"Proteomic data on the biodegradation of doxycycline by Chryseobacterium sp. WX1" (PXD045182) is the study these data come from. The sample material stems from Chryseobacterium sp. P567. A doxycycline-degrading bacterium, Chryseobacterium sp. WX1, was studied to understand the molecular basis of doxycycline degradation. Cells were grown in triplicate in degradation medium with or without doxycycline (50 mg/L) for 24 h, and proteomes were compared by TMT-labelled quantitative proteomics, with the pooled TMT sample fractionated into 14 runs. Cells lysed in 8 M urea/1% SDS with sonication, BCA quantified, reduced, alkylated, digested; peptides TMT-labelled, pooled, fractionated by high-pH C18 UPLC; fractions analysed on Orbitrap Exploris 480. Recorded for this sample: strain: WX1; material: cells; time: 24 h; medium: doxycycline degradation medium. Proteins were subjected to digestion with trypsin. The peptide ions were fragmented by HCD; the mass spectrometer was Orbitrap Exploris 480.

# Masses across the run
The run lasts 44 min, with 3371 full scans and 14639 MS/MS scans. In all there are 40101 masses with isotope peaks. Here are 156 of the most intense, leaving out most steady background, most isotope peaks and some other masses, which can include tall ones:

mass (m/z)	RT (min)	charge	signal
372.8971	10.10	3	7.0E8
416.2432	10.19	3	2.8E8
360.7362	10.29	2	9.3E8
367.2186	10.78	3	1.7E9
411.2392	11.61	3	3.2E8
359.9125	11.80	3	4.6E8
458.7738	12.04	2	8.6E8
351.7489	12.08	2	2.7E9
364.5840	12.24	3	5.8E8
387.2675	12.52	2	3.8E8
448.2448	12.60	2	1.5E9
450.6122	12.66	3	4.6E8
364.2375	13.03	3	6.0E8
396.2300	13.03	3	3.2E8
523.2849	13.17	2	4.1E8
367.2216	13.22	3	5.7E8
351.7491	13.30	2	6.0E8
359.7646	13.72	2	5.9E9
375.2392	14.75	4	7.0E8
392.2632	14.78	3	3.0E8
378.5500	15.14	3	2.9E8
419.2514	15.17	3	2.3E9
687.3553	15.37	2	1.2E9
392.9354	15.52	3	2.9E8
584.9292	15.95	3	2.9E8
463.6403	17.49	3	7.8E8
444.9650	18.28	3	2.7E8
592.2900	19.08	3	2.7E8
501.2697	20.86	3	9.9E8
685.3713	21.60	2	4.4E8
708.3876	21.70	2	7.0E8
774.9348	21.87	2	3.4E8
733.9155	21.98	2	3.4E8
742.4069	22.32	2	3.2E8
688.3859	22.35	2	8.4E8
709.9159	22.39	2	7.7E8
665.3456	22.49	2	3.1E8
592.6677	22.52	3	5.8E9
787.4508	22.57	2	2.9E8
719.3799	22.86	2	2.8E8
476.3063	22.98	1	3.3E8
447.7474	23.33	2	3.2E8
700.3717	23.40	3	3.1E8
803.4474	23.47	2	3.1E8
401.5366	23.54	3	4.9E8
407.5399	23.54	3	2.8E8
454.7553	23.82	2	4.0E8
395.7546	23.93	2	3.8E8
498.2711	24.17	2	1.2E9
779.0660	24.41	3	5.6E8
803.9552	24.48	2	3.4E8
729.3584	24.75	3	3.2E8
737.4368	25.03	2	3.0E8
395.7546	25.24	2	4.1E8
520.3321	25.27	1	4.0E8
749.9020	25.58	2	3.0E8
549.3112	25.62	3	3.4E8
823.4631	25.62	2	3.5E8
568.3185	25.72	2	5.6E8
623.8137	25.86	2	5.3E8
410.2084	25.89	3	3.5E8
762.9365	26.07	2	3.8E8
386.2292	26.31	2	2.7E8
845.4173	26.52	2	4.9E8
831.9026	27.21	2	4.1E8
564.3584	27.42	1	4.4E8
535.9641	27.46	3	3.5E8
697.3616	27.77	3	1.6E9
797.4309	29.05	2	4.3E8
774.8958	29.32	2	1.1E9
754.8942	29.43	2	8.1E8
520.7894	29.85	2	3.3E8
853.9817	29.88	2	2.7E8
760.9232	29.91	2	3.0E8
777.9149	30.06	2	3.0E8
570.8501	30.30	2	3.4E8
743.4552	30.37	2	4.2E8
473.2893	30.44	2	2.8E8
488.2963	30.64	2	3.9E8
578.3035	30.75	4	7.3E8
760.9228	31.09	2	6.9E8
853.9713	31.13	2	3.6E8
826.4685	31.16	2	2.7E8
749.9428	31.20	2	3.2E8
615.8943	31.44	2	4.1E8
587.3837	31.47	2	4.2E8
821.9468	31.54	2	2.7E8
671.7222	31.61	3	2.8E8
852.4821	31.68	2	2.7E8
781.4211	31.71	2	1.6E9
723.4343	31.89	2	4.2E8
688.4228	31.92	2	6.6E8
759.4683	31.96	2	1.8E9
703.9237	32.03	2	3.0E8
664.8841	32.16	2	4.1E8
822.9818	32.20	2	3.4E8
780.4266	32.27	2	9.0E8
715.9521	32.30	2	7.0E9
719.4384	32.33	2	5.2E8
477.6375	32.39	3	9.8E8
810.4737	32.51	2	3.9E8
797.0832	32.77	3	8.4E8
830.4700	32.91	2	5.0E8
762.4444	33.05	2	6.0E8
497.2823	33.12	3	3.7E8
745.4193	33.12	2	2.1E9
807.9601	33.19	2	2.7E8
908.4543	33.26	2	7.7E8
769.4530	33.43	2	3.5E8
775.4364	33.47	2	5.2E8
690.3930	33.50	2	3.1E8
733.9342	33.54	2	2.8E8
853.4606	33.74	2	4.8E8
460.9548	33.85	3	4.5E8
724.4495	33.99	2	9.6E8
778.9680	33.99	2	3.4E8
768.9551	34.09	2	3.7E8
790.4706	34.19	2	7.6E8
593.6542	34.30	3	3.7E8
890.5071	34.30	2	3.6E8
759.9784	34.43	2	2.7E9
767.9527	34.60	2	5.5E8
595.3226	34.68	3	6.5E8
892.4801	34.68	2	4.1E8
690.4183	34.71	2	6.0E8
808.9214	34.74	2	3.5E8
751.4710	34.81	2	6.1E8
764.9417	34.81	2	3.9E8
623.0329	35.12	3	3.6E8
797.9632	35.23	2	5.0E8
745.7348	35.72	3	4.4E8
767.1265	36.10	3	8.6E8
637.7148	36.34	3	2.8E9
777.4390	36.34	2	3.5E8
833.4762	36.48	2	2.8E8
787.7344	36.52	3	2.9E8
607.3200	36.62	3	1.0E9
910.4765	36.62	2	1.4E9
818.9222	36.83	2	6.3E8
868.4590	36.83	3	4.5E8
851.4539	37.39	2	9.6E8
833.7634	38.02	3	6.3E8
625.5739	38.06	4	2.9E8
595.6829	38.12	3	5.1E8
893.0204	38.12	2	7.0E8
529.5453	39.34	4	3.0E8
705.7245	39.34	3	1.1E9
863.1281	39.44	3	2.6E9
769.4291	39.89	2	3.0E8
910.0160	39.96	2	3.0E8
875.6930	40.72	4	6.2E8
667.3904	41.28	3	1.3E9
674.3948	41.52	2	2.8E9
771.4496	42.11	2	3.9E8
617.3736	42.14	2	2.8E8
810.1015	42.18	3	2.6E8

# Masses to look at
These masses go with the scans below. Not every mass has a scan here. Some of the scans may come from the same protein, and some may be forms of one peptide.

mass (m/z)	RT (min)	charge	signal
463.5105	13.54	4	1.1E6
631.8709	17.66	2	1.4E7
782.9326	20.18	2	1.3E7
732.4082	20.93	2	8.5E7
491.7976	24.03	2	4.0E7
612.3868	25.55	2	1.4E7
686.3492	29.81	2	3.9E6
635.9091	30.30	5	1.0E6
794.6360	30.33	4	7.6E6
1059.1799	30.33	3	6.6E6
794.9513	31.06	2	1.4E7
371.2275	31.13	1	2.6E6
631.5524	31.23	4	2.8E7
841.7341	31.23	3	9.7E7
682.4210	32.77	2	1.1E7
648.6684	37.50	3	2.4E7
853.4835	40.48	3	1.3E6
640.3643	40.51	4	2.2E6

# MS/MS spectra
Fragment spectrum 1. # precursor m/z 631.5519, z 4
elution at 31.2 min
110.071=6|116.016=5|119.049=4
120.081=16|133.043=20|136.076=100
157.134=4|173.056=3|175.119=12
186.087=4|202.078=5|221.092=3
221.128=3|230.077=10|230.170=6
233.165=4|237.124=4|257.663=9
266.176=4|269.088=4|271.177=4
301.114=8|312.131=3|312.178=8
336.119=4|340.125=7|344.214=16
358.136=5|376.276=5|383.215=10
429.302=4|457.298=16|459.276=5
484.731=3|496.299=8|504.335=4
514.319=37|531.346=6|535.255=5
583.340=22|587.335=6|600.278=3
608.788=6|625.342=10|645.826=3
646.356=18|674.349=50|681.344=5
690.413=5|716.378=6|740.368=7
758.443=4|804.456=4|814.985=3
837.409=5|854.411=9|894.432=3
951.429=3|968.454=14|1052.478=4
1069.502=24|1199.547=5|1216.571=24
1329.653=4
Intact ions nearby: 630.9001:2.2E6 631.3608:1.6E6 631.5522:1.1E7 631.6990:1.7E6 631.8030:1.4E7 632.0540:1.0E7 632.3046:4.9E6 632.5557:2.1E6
Peak assignments: y1 +R 175.119, y2 +H 312.178, y3 +A 383.215, y4 +L 496.299, y5 +E 625.342, y6 +D 740.368, y7 +N 854.411, y8 +N 968.454, y8^2+ 484.731, y9 +T 1069.502, y9^2+ 535.255, y10 +F 1216.571, y10^2+ 608.788, y11 +I 1329.653, b1 +[TMT6plex]-N 344.214, b2 +L 457.298, b3 +G 514.319, b4 +C[Carbamidomethyl] 674.349, b5 +Y 837.409, b6 +G 894.432, y8-17 951.429, y9-17 1052.478, y10-17 1199.547, y10-17^2+ 600.278, a2 429.302, a4 646.356, GD internal 173.056, GGA internal 186.087, YG internal 221.092, ND internal 230.077, DGGA internal 301.114, YGD internal 336.119, immonium H 110.071, immonium F 120.081, immonium C(cam) 133.043, immonium Y 136.076, whole tag 230.170
Proposed sequence: [TMT6plex]-NLGC[Carbamidomethyl]YGDGGAIFTNNDELAHR - near certain, 99%
Source protein: DegT/DnrJ/EryC1/StrS family aminotransferase (EG352_00270, A0AAD0YS62, Chryseobacterium indologenes)

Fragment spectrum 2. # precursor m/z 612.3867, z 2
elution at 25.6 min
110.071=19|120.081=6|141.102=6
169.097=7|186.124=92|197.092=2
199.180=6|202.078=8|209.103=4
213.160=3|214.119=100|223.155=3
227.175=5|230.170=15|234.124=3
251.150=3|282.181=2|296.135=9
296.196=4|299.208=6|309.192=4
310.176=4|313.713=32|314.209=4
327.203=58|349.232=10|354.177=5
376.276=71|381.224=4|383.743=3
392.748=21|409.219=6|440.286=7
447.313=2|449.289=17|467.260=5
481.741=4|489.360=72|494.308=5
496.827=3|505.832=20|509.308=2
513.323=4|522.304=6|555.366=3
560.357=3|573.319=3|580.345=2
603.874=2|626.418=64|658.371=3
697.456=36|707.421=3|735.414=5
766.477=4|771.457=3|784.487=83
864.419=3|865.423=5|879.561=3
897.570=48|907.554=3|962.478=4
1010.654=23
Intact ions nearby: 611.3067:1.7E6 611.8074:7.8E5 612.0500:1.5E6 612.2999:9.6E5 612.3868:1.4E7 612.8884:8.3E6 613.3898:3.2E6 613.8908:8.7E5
Peak assignments: y1 +K[TMT6plex] 376.276, y2 +L 489.360, y3 +H 626.418, y4 +A 697.456, y4^2+ 349.232, y5 +S 784.487, y5^2+ 392.748, y6 +L 897.570, y6^2+ 449.289, y7 +L 1010.654, y7^2+ 505.832, y8^2+ +V 555.366, b2 +NV 214.119, b3 +L 327.203, b4 +L 440.286, b7 +SAH 735.414, y5-18 766.477, y5-18^2+ 383.743, y6-18 879.561, y7-18^2+ 496.827, b2-17 197.092, b3-18 309.192, b3-17 310.176, b5-18 509.308, b6-18 580.345, a2 186.124, a3 299.208, a7 707.421, p-17^2+ 603.874, LL-28 internal 199.180, AH internal 209.103, VL internal 213.160, HL-28 internal 223.155, LL internal 227.175, HL internal 251.150, SAH internal 296.135, LLS-18 internal 296.196, LLS internal 314.209, LSAH internal 409.219, immonium H 110.071, whole tag 230.170
Proposed sequence: NVLLSAHLK[TMT6plex] - near certain, 99%
Source protein: Isocitrate dehydrogenase [NADP] (EU348_09720, A0A411DM65, Chryseobacterium indologenes)

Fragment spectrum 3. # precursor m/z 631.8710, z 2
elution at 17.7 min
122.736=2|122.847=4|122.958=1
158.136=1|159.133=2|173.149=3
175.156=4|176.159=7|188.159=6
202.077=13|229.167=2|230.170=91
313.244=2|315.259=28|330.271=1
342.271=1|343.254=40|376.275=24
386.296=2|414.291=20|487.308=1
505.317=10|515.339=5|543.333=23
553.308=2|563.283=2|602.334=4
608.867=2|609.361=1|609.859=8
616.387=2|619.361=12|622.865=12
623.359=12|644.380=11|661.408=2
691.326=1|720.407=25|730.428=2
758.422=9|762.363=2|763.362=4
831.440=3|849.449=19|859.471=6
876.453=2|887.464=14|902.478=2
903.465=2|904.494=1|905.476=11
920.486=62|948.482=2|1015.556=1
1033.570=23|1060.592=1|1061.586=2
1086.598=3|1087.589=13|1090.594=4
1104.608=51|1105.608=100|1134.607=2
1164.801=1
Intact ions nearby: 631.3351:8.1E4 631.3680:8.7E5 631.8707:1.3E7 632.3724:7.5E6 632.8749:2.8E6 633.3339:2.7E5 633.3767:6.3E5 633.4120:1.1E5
Peak assignments: y1 +K[TMT6plex] 376.275, y2 +E 505.317, y3 +N 619.361, y4 +T 720.407, y5 +E 849.449, y6 +A 920.486, b1 +[TMT6plex]-I 343.254, b2 +A 414.291, b3 +E 543.333, b4 +T 644.380, b5 +N 758.422, b6 +E 887.464, y2-18 487.308, y3-17 602.334, y5-18 831.440, y6-18 902.478, y6-17 903.465, a1 315.259, a2 386.296, a3 515.339, a4 616.387, a5 730.428, a6 859.471, p-18^2+ 622.865, p-17^2+ 623.359, whole tag 230.170
Proposed sequence: [TMT6plex]-IAETNEK[TMT6plex] - near certain, 99%
Source protein: DNA mismatch repair protein MutS (EU348_03770, A0A411DIY9, Chryseobacterium indologenes)

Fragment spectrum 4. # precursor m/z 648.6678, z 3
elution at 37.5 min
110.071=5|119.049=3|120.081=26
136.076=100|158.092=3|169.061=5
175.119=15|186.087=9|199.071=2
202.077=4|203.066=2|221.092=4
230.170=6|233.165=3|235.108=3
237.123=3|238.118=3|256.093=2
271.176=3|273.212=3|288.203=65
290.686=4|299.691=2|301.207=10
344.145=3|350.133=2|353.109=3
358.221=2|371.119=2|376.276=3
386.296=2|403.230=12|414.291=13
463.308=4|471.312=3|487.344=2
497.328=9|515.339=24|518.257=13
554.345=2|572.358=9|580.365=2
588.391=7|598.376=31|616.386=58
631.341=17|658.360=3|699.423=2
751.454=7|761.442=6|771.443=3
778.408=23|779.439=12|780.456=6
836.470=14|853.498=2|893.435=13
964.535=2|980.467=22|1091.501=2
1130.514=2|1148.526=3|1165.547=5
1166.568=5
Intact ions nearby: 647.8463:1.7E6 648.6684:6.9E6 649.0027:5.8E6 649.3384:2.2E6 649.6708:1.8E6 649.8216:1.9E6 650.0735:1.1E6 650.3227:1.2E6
Peak assignments: y1 +R 175.119, y2 +I 288.203, y3 +D 403.230, y4 +D 518.257, y5 +L 631.341, y6 +F 778.408, y7 +D 893.435, y8 +S 980.467, y10 +GQ 1165.547, b1 +[TMT6plex]-A 301.207, b2 +L 414.291, b3 +T 515.339, b4 +T 616.386, b6 +YG 836.470, b7 +Q 964.535, y1-17 158.092, y2-17 271.176, y9-17 1091.501, y10-17 1148.526, b3-18 497.328, b4-18 598.376, b5-18 761.442, a1 273.212, a2 386.296, a3 487.344, a4 588.391, GQ internal 186.087, SD internal 203.066, YG internal 221.092, LDD internal 344.145, SDF internal 350.133, immonium F 120.081, immonium Y 136.076, whole tag 230.170
Proposed sequence: [TMT6plex]-ALTTYGQSDFLDDIR - near certain, 99%
Source protein: DNA mismatch repair protein MutS (EU348_03770, A0A411DIY9, Chryseobacterium indologenes)

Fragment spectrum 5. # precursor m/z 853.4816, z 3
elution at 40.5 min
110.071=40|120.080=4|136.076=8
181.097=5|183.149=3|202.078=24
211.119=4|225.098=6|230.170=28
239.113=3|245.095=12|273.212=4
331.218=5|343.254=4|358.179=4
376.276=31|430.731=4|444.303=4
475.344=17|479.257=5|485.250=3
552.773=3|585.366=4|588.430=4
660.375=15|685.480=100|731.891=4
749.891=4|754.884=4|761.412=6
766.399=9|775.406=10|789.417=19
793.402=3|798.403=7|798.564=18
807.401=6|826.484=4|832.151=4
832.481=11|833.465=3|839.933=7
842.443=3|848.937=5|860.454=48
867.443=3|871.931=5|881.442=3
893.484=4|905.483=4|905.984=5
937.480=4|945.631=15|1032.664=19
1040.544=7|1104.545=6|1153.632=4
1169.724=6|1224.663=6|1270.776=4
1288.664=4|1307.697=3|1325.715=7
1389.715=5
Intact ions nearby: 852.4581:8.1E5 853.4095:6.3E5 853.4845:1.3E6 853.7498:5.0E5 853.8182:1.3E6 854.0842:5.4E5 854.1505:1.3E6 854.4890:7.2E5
Peak assignments: y1 +K[TMT6plex] 376.276, y2 +V 475.344, y3 +I 588.430, y4 +P 685.480, y5 +L 798.564, y6 +F 945.631, y7 +S 1032.664, y8 +H 1169.724, y8^2+ 585.366, y9 +T 1270.776, b1 +[TMT6plex]-T 331.218, b2 +L 444.303, b4 +TD 660.375, b5 +E 789.417, b6 +A 860.454, b8 +PM[Oxidation] 1104.545, b10 +LA 1288.664, b11 +T 1389.715, b13^2+ +HS 807.401, b15^2+ +FL 937.480, b6-18 842.443, b8-64 1040.544, b9-64 1153.632, b10-64 1224.663, b11-64 1325.715, b12-18^2+ 754.884, b13-18^2+ 798.403, b14-18^2+ 871.931, p-64^3+ 832.151, TH-28 internal 211.119, HS internal 225.098, TH internal 239.113, PM[Oxidation] internal 245.095, PM[Oxidation]L internal 358.179, HSFL internal 485.250, immonium H 110.071, immonium F 120.080, whole tag 230.170
Proposed sequence: [TMT6plex]-TLTDEAPM[Oxidation]LATHSFLPIVK[TMT6plex] - near certain, 99%
Source protein: Isocitrate dehydrogenase [NADP] (EU348_09720, A0A411DM65, Chryseobacterium indologenes)

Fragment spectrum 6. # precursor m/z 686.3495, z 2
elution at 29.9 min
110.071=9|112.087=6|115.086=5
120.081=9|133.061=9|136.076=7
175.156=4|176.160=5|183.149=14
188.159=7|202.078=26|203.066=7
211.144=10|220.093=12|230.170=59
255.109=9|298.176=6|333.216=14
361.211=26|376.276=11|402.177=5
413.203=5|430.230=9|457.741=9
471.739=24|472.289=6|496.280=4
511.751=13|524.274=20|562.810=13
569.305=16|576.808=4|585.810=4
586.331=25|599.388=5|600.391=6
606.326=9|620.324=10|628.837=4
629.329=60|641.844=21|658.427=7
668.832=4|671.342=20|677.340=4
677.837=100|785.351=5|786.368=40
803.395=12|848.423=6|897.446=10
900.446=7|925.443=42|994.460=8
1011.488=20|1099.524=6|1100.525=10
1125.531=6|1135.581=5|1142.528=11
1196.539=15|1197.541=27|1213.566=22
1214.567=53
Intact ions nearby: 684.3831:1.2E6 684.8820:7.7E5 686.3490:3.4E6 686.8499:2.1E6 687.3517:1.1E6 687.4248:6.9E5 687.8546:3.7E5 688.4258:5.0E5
Peak assignments: y1 +N 133.061, y2 +S 220.093, y4 +PL 430.230, y5 +R 586.331, y7 +FD 848.423, y8 +Y 1011.488, b1 +[TMT6plex]-M 361.211, b2 +Y 524.274, b3 +F 671.342, b4 +D 786.368, b5^2+ +R 471.739, b7^2+ +PL 576.808, b8^2+ +S 620.324, y2-17 203.066, y4-17 413.203, y5-17 569.305, y8-17 994.460, b5-17 925.443, b6-17^2+ 511.751, b7-17 1135.581, a1 333.216, a2 496.280, p-18^2+ 677.340, p-17^2+ 677.837, PL-28 internal 183.149, PL internal 211.144, PLS internal 298.176, immonium R-17 112.087, immonium F 120.081, immonium Y 136.076, whole tag 230.170
Proposed sequence: [TMT6plex]-MYFDRPLSN - near certain, 99%
Source protein: Probable dual-specificity RNA methyltransferase RlmN (rlmN, A0A1N7QCF9, Chryseobacterium gambrini)

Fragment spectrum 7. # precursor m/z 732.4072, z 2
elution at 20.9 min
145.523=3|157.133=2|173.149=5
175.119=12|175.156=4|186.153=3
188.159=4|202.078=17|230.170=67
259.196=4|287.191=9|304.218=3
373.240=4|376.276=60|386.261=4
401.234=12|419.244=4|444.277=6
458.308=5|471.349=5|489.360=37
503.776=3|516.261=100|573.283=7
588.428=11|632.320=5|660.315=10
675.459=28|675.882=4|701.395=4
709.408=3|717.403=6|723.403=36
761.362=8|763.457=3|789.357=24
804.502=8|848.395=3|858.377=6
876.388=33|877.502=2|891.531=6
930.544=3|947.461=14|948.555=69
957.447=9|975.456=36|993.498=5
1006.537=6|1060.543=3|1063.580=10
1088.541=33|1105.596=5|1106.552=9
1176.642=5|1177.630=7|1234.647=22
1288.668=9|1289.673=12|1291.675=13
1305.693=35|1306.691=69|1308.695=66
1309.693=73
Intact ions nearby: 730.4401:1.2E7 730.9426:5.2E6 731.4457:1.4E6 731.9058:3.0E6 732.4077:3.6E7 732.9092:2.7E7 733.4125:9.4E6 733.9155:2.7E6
Peak assignments: y1 +K[TMT6plex] 376.276, y2 +L 489.360, y3 +V 588.428, y4 +S 675.459, y5 +E 804.502, y6 +S 891.531, y7 +G 948.555, y8 +D 1063.580, y9 +N 1177.630, b1 +[TMT6plex]-G 287.191, b2 +N 401.234, b3 +D 516.261, b4 +G 573.283, b5 +S 660.315, b6 +E 789.357, b7 +S 876.388, b8 +V 975.456, b9 +L 1088.541, y2-18 471.349, y7-18 930.544, b7-18 858.377, b8-18 957.447, a1 259.196, a2 373.240, a5 632.320, a6 761.362, a7 848.395, a8 947.461, a9 1060.543, p-18^2+ 723.403, whole tag 230.170
Proposed sequence: [TMT6plex]-GNDGSESVLK[TMT6plex] - near certain, 99%
Source protein: Isocitrate dehydrogenase [NADP] (EU348_09720, A0A411DM65, Chryseobacterium indologenes)

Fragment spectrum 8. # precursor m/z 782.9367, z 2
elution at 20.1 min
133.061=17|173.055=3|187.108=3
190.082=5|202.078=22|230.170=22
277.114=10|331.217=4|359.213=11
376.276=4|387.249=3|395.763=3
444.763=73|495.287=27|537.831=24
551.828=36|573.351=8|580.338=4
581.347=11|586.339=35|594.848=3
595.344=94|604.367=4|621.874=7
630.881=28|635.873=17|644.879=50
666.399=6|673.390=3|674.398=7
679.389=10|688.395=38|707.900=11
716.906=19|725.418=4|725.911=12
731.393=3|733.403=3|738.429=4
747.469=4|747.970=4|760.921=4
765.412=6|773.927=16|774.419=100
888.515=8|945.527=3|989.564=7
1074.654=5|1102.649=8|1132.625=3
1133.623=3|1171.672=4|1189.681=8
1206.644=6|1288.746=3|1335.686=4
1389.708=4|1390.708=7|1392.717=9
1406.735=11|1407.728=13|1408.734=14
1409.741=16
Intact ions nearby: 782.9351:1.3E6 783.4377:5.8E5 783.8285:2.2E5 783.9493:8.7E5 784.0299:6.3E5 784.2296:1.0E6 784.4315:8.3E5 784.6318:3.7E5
Peak assignments: y1 +N 133.061, y2 +G 190.082, y3 +S 277.114, y10 1206.644, b1 +[TMT6plex]-E 359.213, b4 +GK[TMT6plex]D 888.515, b5 +T 989.564, b5^2+ 495.287, b6 +I 1102.649, b6^2+ 551.828, b7 +S 1189.681, b7^2+ 595.344, b8 +V 1288.746, b8^2+ 644.879, b9^2+ +S 688.395, b10^2+ +G 716.906, y2-17 173.055, b7-18 1171.672, b7-18^2+ 586.339, b8-18^2+ 635.873, b9-18^2+ 679.389, b10-18^2+ 707.900, a1 331.217, a6 1074.654, p-18^2+ 773.927, p-17^2+ 774.419, SV internal 187.108, whole tag 230.170
Proposed sequence: [TMT6plex]-EGK[TMT6plex]DTISVSGN - very likely, 90%
Source protein: Isocitrate dehydrogenase [NADP] (EU348_09720, A0A411DM65, Chryseobacterium indologenes)

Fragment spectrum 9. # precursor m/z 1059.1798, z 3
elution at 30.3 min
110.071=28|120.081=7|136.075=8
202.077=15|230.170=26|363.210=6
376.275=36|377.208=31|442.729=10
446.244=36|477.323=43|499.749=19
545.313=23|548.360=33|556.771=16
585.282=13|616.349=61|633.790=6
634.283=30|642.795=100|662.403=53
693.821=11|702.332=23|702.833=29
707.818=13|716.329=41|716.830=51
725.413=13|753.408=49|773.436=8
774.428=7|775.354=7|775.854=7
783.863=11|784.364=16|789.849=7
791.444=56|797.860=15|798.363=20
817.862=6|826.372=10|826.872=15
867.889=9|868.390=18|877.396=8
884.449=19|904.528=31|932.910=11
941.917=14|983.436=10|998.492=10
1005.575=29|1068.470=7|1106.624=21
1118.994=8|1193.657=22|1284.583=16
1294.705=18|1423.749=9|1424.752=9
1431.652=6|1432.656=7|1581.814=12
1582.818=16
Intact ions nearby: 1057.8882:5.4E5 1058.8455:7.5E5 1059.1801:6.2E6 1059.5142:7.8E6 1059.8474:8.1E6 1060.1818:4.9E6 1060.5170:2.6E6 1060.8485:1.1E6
Peak assignments: y1 +K[TMT6plex] 376.275, y2 +T 477.323, y3 +A 548.360, y4 +N 662.403, y5 +E 791.444, y6 +L 904.528, y7 +T 1005.575, y8 +T 1106.624, y9 +S 1193.657, y10 +T 1294.705, y11 +E 1423.749, y13 +GT 1581.814, b2 +[TMT6plex]-TD 446.244, b3 +V 545.313, b4 +A 616.349, b5 +H 753.408, b5^2+ 377.208, b6 +M 884.449, b6^2+ 442.729, b7 +N 998.492, b7^2+ 499.749, b8^2+ +N 556.771, b9^2+ +G 585.282, b10 +D 1284.583, b10^2+ 642.795, b11 +F 1431.652, b11^2+ 716.329, b12^2+ +Y 797.860, b13^2+ +G 826.372, y5-18 773.436, b10-18^2+ 633.790, b10-17^2+ 634.283, b11-17^2+ 707.818, b13-17^2+ 817.862, b14-18^2+ 867.889, b14-17^2+ 868.390, b15-17^2+ 932.910, b16-17^2+ 983.436, a5 725.413, immonium H 110.071, immonium F 120.081, immonium Y 136.075, whole tag 230.170, b11^2+ 13C 716.830, b12^2+ 13C 798.363, b13^2+ 13C 826.872, y11 13C 1424.752, b11 13C 1432.656, y13 13C 1582.818
Proposed sequence: [TMT6plex]-TDVAHMNNGDFYGTETSTTLENATK[TMT6plex] - near certain, 99%
Source protein: Isocitrate dehydrogenase [NADP] (EU348_09720, A0A411DM65, Chryseobacterium indologenes)

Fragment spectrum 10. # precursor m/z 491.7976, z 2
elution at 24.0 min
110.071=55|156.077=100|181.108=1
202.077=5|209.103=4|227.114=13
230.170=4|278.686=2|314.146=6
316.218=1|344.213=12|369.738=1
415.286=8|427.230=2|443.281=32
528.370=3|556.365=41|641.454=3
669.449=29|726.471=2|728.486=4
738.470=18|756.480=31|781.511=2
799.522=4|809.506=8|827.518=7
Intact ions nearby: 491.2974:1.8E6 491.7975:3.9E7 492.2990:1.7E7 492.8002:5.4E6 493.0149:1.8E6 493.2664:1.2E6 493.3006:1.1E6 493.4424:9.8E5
Peak assignments: y1 +H 156.077, y2 +A 227.114, y3 +S 314.146, y4 +L 427.230, b1 +[TMT6plex]-N 344.213, b2 +V 443.281, b3 +L 556.365, b4 +L 669.449, b5 +S 756.480, b6 +A 827.518, y2-18 209.103, b5-18 738.470, b6-18 809.506, a1 316.218, a2 415.286, a3 528.370, a4 641.454, a5 728.486, a6 799.522, immonium H 110.071, whole tag 230.170
Proposed sequence: [TMT6plex]-NVLLSAH - near certain, 99%
Source protein: Isocitrate dehydrogenase [NADP] (EU348_09720, A0A411DM65, Chryseobacterium indologenes)

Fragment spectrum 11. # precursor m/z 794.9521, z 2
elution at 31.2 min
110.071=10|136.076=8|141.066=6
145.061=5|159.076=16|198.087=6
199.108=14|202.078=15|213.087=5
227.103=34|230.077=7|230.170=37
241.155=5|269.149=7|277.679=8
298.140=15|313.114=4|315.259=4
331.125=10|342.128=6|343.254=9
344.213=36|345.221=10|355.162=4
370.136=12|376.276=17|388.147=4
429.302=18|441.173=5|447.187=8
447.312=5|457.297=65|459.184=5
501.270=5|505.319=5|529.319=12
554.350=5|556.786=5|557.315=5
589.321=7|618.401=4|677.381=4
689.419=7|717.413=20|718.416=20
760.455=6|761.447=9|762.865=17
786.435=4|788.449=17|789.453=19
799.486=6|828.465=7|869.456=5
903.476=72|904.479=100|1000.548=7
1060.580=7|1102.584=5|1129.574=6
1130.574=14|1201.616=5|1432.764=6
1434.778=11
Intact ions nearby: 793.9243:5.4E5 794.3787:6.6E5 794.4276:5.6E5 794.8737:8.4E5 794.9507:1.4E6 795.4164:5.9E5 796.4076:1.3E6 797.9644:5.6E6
Peak assignments: y1 +K[TMT6plex] 376.276, y2 +A 447.312, y8 1060.580, b1 +[TMT6plex]-L 343.254, b3 +AD 529.319, b6 +ALD 828.465, y2-18 429.302, a1 315.259, p-17^2+ 786.435, whole tag 230.170
Proposed sequence: [TMT6plex]-LADALDEANAK[TMT6plex] - likely, 65%
Source protein: Isocitrate dehydrogenase [NADP] (EU348_09720, A0A411DM65, Chryseobacterium indologenes), if the peptide is right

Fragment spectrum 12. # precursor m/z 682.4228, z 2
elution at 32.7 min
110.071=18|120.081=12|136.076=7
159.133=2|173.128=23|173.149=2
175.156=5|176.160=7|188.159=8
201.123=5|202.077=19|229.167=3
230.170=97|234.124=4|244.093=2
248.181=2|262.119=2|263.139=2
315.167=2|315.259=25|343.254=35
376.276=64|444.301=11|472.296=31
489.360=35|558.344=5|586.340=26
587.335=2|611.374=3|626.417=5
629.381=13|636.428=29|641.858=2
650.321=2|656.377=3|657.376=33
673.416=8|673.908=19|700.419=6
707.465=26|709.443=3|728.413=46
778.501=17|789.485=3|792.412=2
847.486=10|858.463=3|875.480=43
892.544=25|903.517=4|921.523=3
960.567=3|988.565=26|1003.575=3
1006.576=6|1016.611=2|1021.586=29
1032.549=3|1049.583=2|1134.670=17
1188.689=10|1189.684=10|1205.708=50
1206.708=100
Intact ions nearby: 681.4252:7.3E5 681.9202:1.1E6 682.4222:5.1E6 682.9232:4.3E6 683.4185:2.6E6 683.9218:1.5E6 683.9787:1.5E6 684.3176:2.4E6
Peak assignments: y1 +K[TMT6plex] 376.276, y2 +I 489.360, y3 +F 636.428, y4 +A 707.465, y5 +A 778.501, y6 +N 892.544, y7 +E 1021.586, b1 +[TMT6plex]-L 343.254, b2 +E 472.296, b3 +N 586.340, b4 +A 657.376, b5 +A 728.413, b6 +F 875.480, b7 +I 988.565, y7-18 1003.575, b6-17 858.463, a1 315.259, a2 444.301, a3 558.344, a4 629.381, a5 700.419, a6 847.486, a7 960.567, p-18^2+ 673.416, p-17^2+ 673.908, EN internal 244.093, immonium F 120.081, whole tag 230.170
Proposed sequence: [TMT6plex]-LENAAFIK[TMT6plex] - near certain, 98%
Source protein: DNA mismatch repair protein MutS (EU348_03770, A0A411DIY9, Chryseobacterium indologenes)

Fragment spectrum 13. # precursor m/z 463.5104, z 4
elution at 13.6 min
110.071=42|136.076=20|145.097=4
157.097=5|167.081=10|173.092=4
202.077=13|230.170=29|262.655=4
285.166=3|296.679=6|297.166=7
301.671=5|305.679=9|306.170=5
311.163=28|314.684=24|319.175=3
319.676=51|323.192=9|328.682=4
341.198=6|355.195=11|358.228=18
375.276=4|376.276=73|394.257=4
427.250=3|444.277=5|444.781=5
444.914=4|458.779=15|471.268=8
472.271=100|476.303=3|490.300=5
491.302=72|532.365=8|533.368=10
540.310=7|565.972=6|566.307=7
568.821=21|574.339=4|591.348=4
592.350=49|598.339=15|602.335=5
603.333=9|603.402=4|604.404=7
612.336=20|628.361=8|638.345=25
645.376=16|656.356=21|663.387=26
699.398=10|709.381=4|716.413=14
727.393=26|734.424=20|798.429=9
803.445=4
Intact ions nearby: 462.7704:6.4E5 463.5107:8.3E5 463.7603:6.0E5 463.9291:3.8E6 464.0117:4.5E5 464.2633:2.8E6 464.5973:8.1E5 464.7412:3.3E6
Peak assignments: y1 +K[TMT6plex] 376.276, y2 +D 491.302, y3 +H 628.361, y3^2+ 314.684, b3^2+ +[TMT6plex]-K[TMT6plex]AE 394.257, b4^2+ +E 458.779, b5^2+ +Y 540.310, b6^2+ +G 568.821, b7^2+ +S 612.336, y3-18^2+ 305.679, y3-17^2+ 306.170, b7-18^2+ 603.333, immonium H 110.071, immonium Y 136.076, whole tag 230.170
Proposed sequence: [TMT6plex]-K[TMT6plex]AEEYGSHDK[TMT6plex] - near certain, 99%
Source protein: Isocitrate dehydrogenase [NADP] (EU348_09720, A0A411DM65, Chryseobacterium indologenes)

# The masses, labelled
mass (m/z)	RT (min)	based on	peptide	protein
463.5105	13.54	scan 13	[TMT6plex]-K[TMT6plex]AEEYGSHDK[TMT6plex]	Isocitrate dehydrogenase [NADP] (A0A411DM65)
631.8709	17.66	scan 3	[TMT6plex]-IAETNEK[TMT6plex]	DNA mismatch repair protein MutS (A0A411DIY9)
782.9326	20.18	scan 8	[TMT6plex]-EGK[TMT6plex]DTISVSGN	Isocitrate dehydrogenase [NADP] (A0A411DM65)
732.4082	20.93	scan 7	[TMT6plex]-GNDGSESVLK[TMT6plex]	Isocitrate dehydrogenase [NADP] (A0A411DM65)
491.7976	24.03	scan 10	[TMT6plex]-NVLLSAH	Isocitrate dehydrogenase [NADP] (A0A411DM65)
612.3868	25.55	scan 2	NVLLSAHLK[TMT6plex]	Isocitrate dehydrogenase [NADP] (A0A411DM65)
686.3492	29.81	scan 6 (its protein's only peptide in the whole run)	[TMT6plex]-MYFDRPLSN	rlmN (rests on one peptide)
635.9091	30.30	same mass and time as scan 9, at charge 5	[TMT6plex]-TDVAHMNNGDFYGTETSTTLENATK[TMT6plex]	Isocitrate dehydrogenase [NADP] (A0A411DM65)
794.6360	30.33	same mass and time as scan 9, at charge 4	[TMT6plex]-TDVAHMNNGDFYGTETSTTLENATK[TMT6plex]	Isocitrate dehydrogenase [NADP] (A0A411DM65)
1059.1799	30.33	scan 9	[TMT6plex]-TDVAHMNNGDFYGTETSTTLENATK[TMT6plex]	Isocitrate dehydrogenase [NADP] (A0A411DM65)
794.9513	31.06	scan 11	[TMT6plex]-LADALDEANAK[TMT6plex] (uncertain)	Isocitrate dehydrogenase [NADP] (A0A411DM65), if the peptide is right
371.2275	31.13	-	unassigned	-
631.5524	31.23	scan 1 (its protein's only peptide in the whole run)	[TMT6plex]-NLGC[Carbamidomethyl]YGDGGAIFTNNDELAHR	DegT/DnrJ/EryC1/StrS family aminotransferase (A0AAD0YS62) (rests on one peptide)
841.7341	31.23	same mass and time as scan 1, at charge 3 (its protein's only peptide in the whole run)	[TMT6plex]-NLGC[Carbamidomethyl]YGDGGAIFTNNDELAHR	DegT/DnrJ/EryC1/StrS family aminotransferase (A0AAD0YS62) (rests on one peptide)
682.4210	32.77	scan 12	[TMT6plex]-LENAAFIK[TMT6plex]	DNA mismatch repair protein MutS (A0A411DIY9)
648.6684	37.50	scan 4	[TMT6plex]-ALTTYGQSDFLDDIR	DNA mismatch repair protein MutS (A0A411DIY9)
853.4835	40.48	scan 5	[TMT6plex]-TLTDEAPM[Oxidation]LATHSFLPIVK[TMT6plex]	Isocitrate dehydrogenase [NADP] (A0A411DM65)
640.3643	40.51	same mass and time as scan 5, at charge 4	[TMT6plex]-TLTDEAPM[Oxidation]LATHSFLPIVK[TMT6plex]	Isocitrate dehydrogenase [NADP] (A0A411DM65)

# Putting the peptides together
- Scans 2, 5, 7, 8, 9, 10 and 13: 7 peptides of Isocitrate dehydrogenase [NADP] (EU348_09720, A0A411DM65, Chryseobacterium indologenes). These scans cover residues 10-28, 172-196, 203-212, 248-256, 415-424 and 533-543 of its 739 residues. Scan 11 may belong here too.
- Scans 3, 4 and 12: 3 peptides of DNA mismatch repair protein MutS (EU348_03770, A0A411DIY9, Chryseobacterium indologenes). These scans cover residues 86-93, 174-188 and 652-658 of its 715 residues.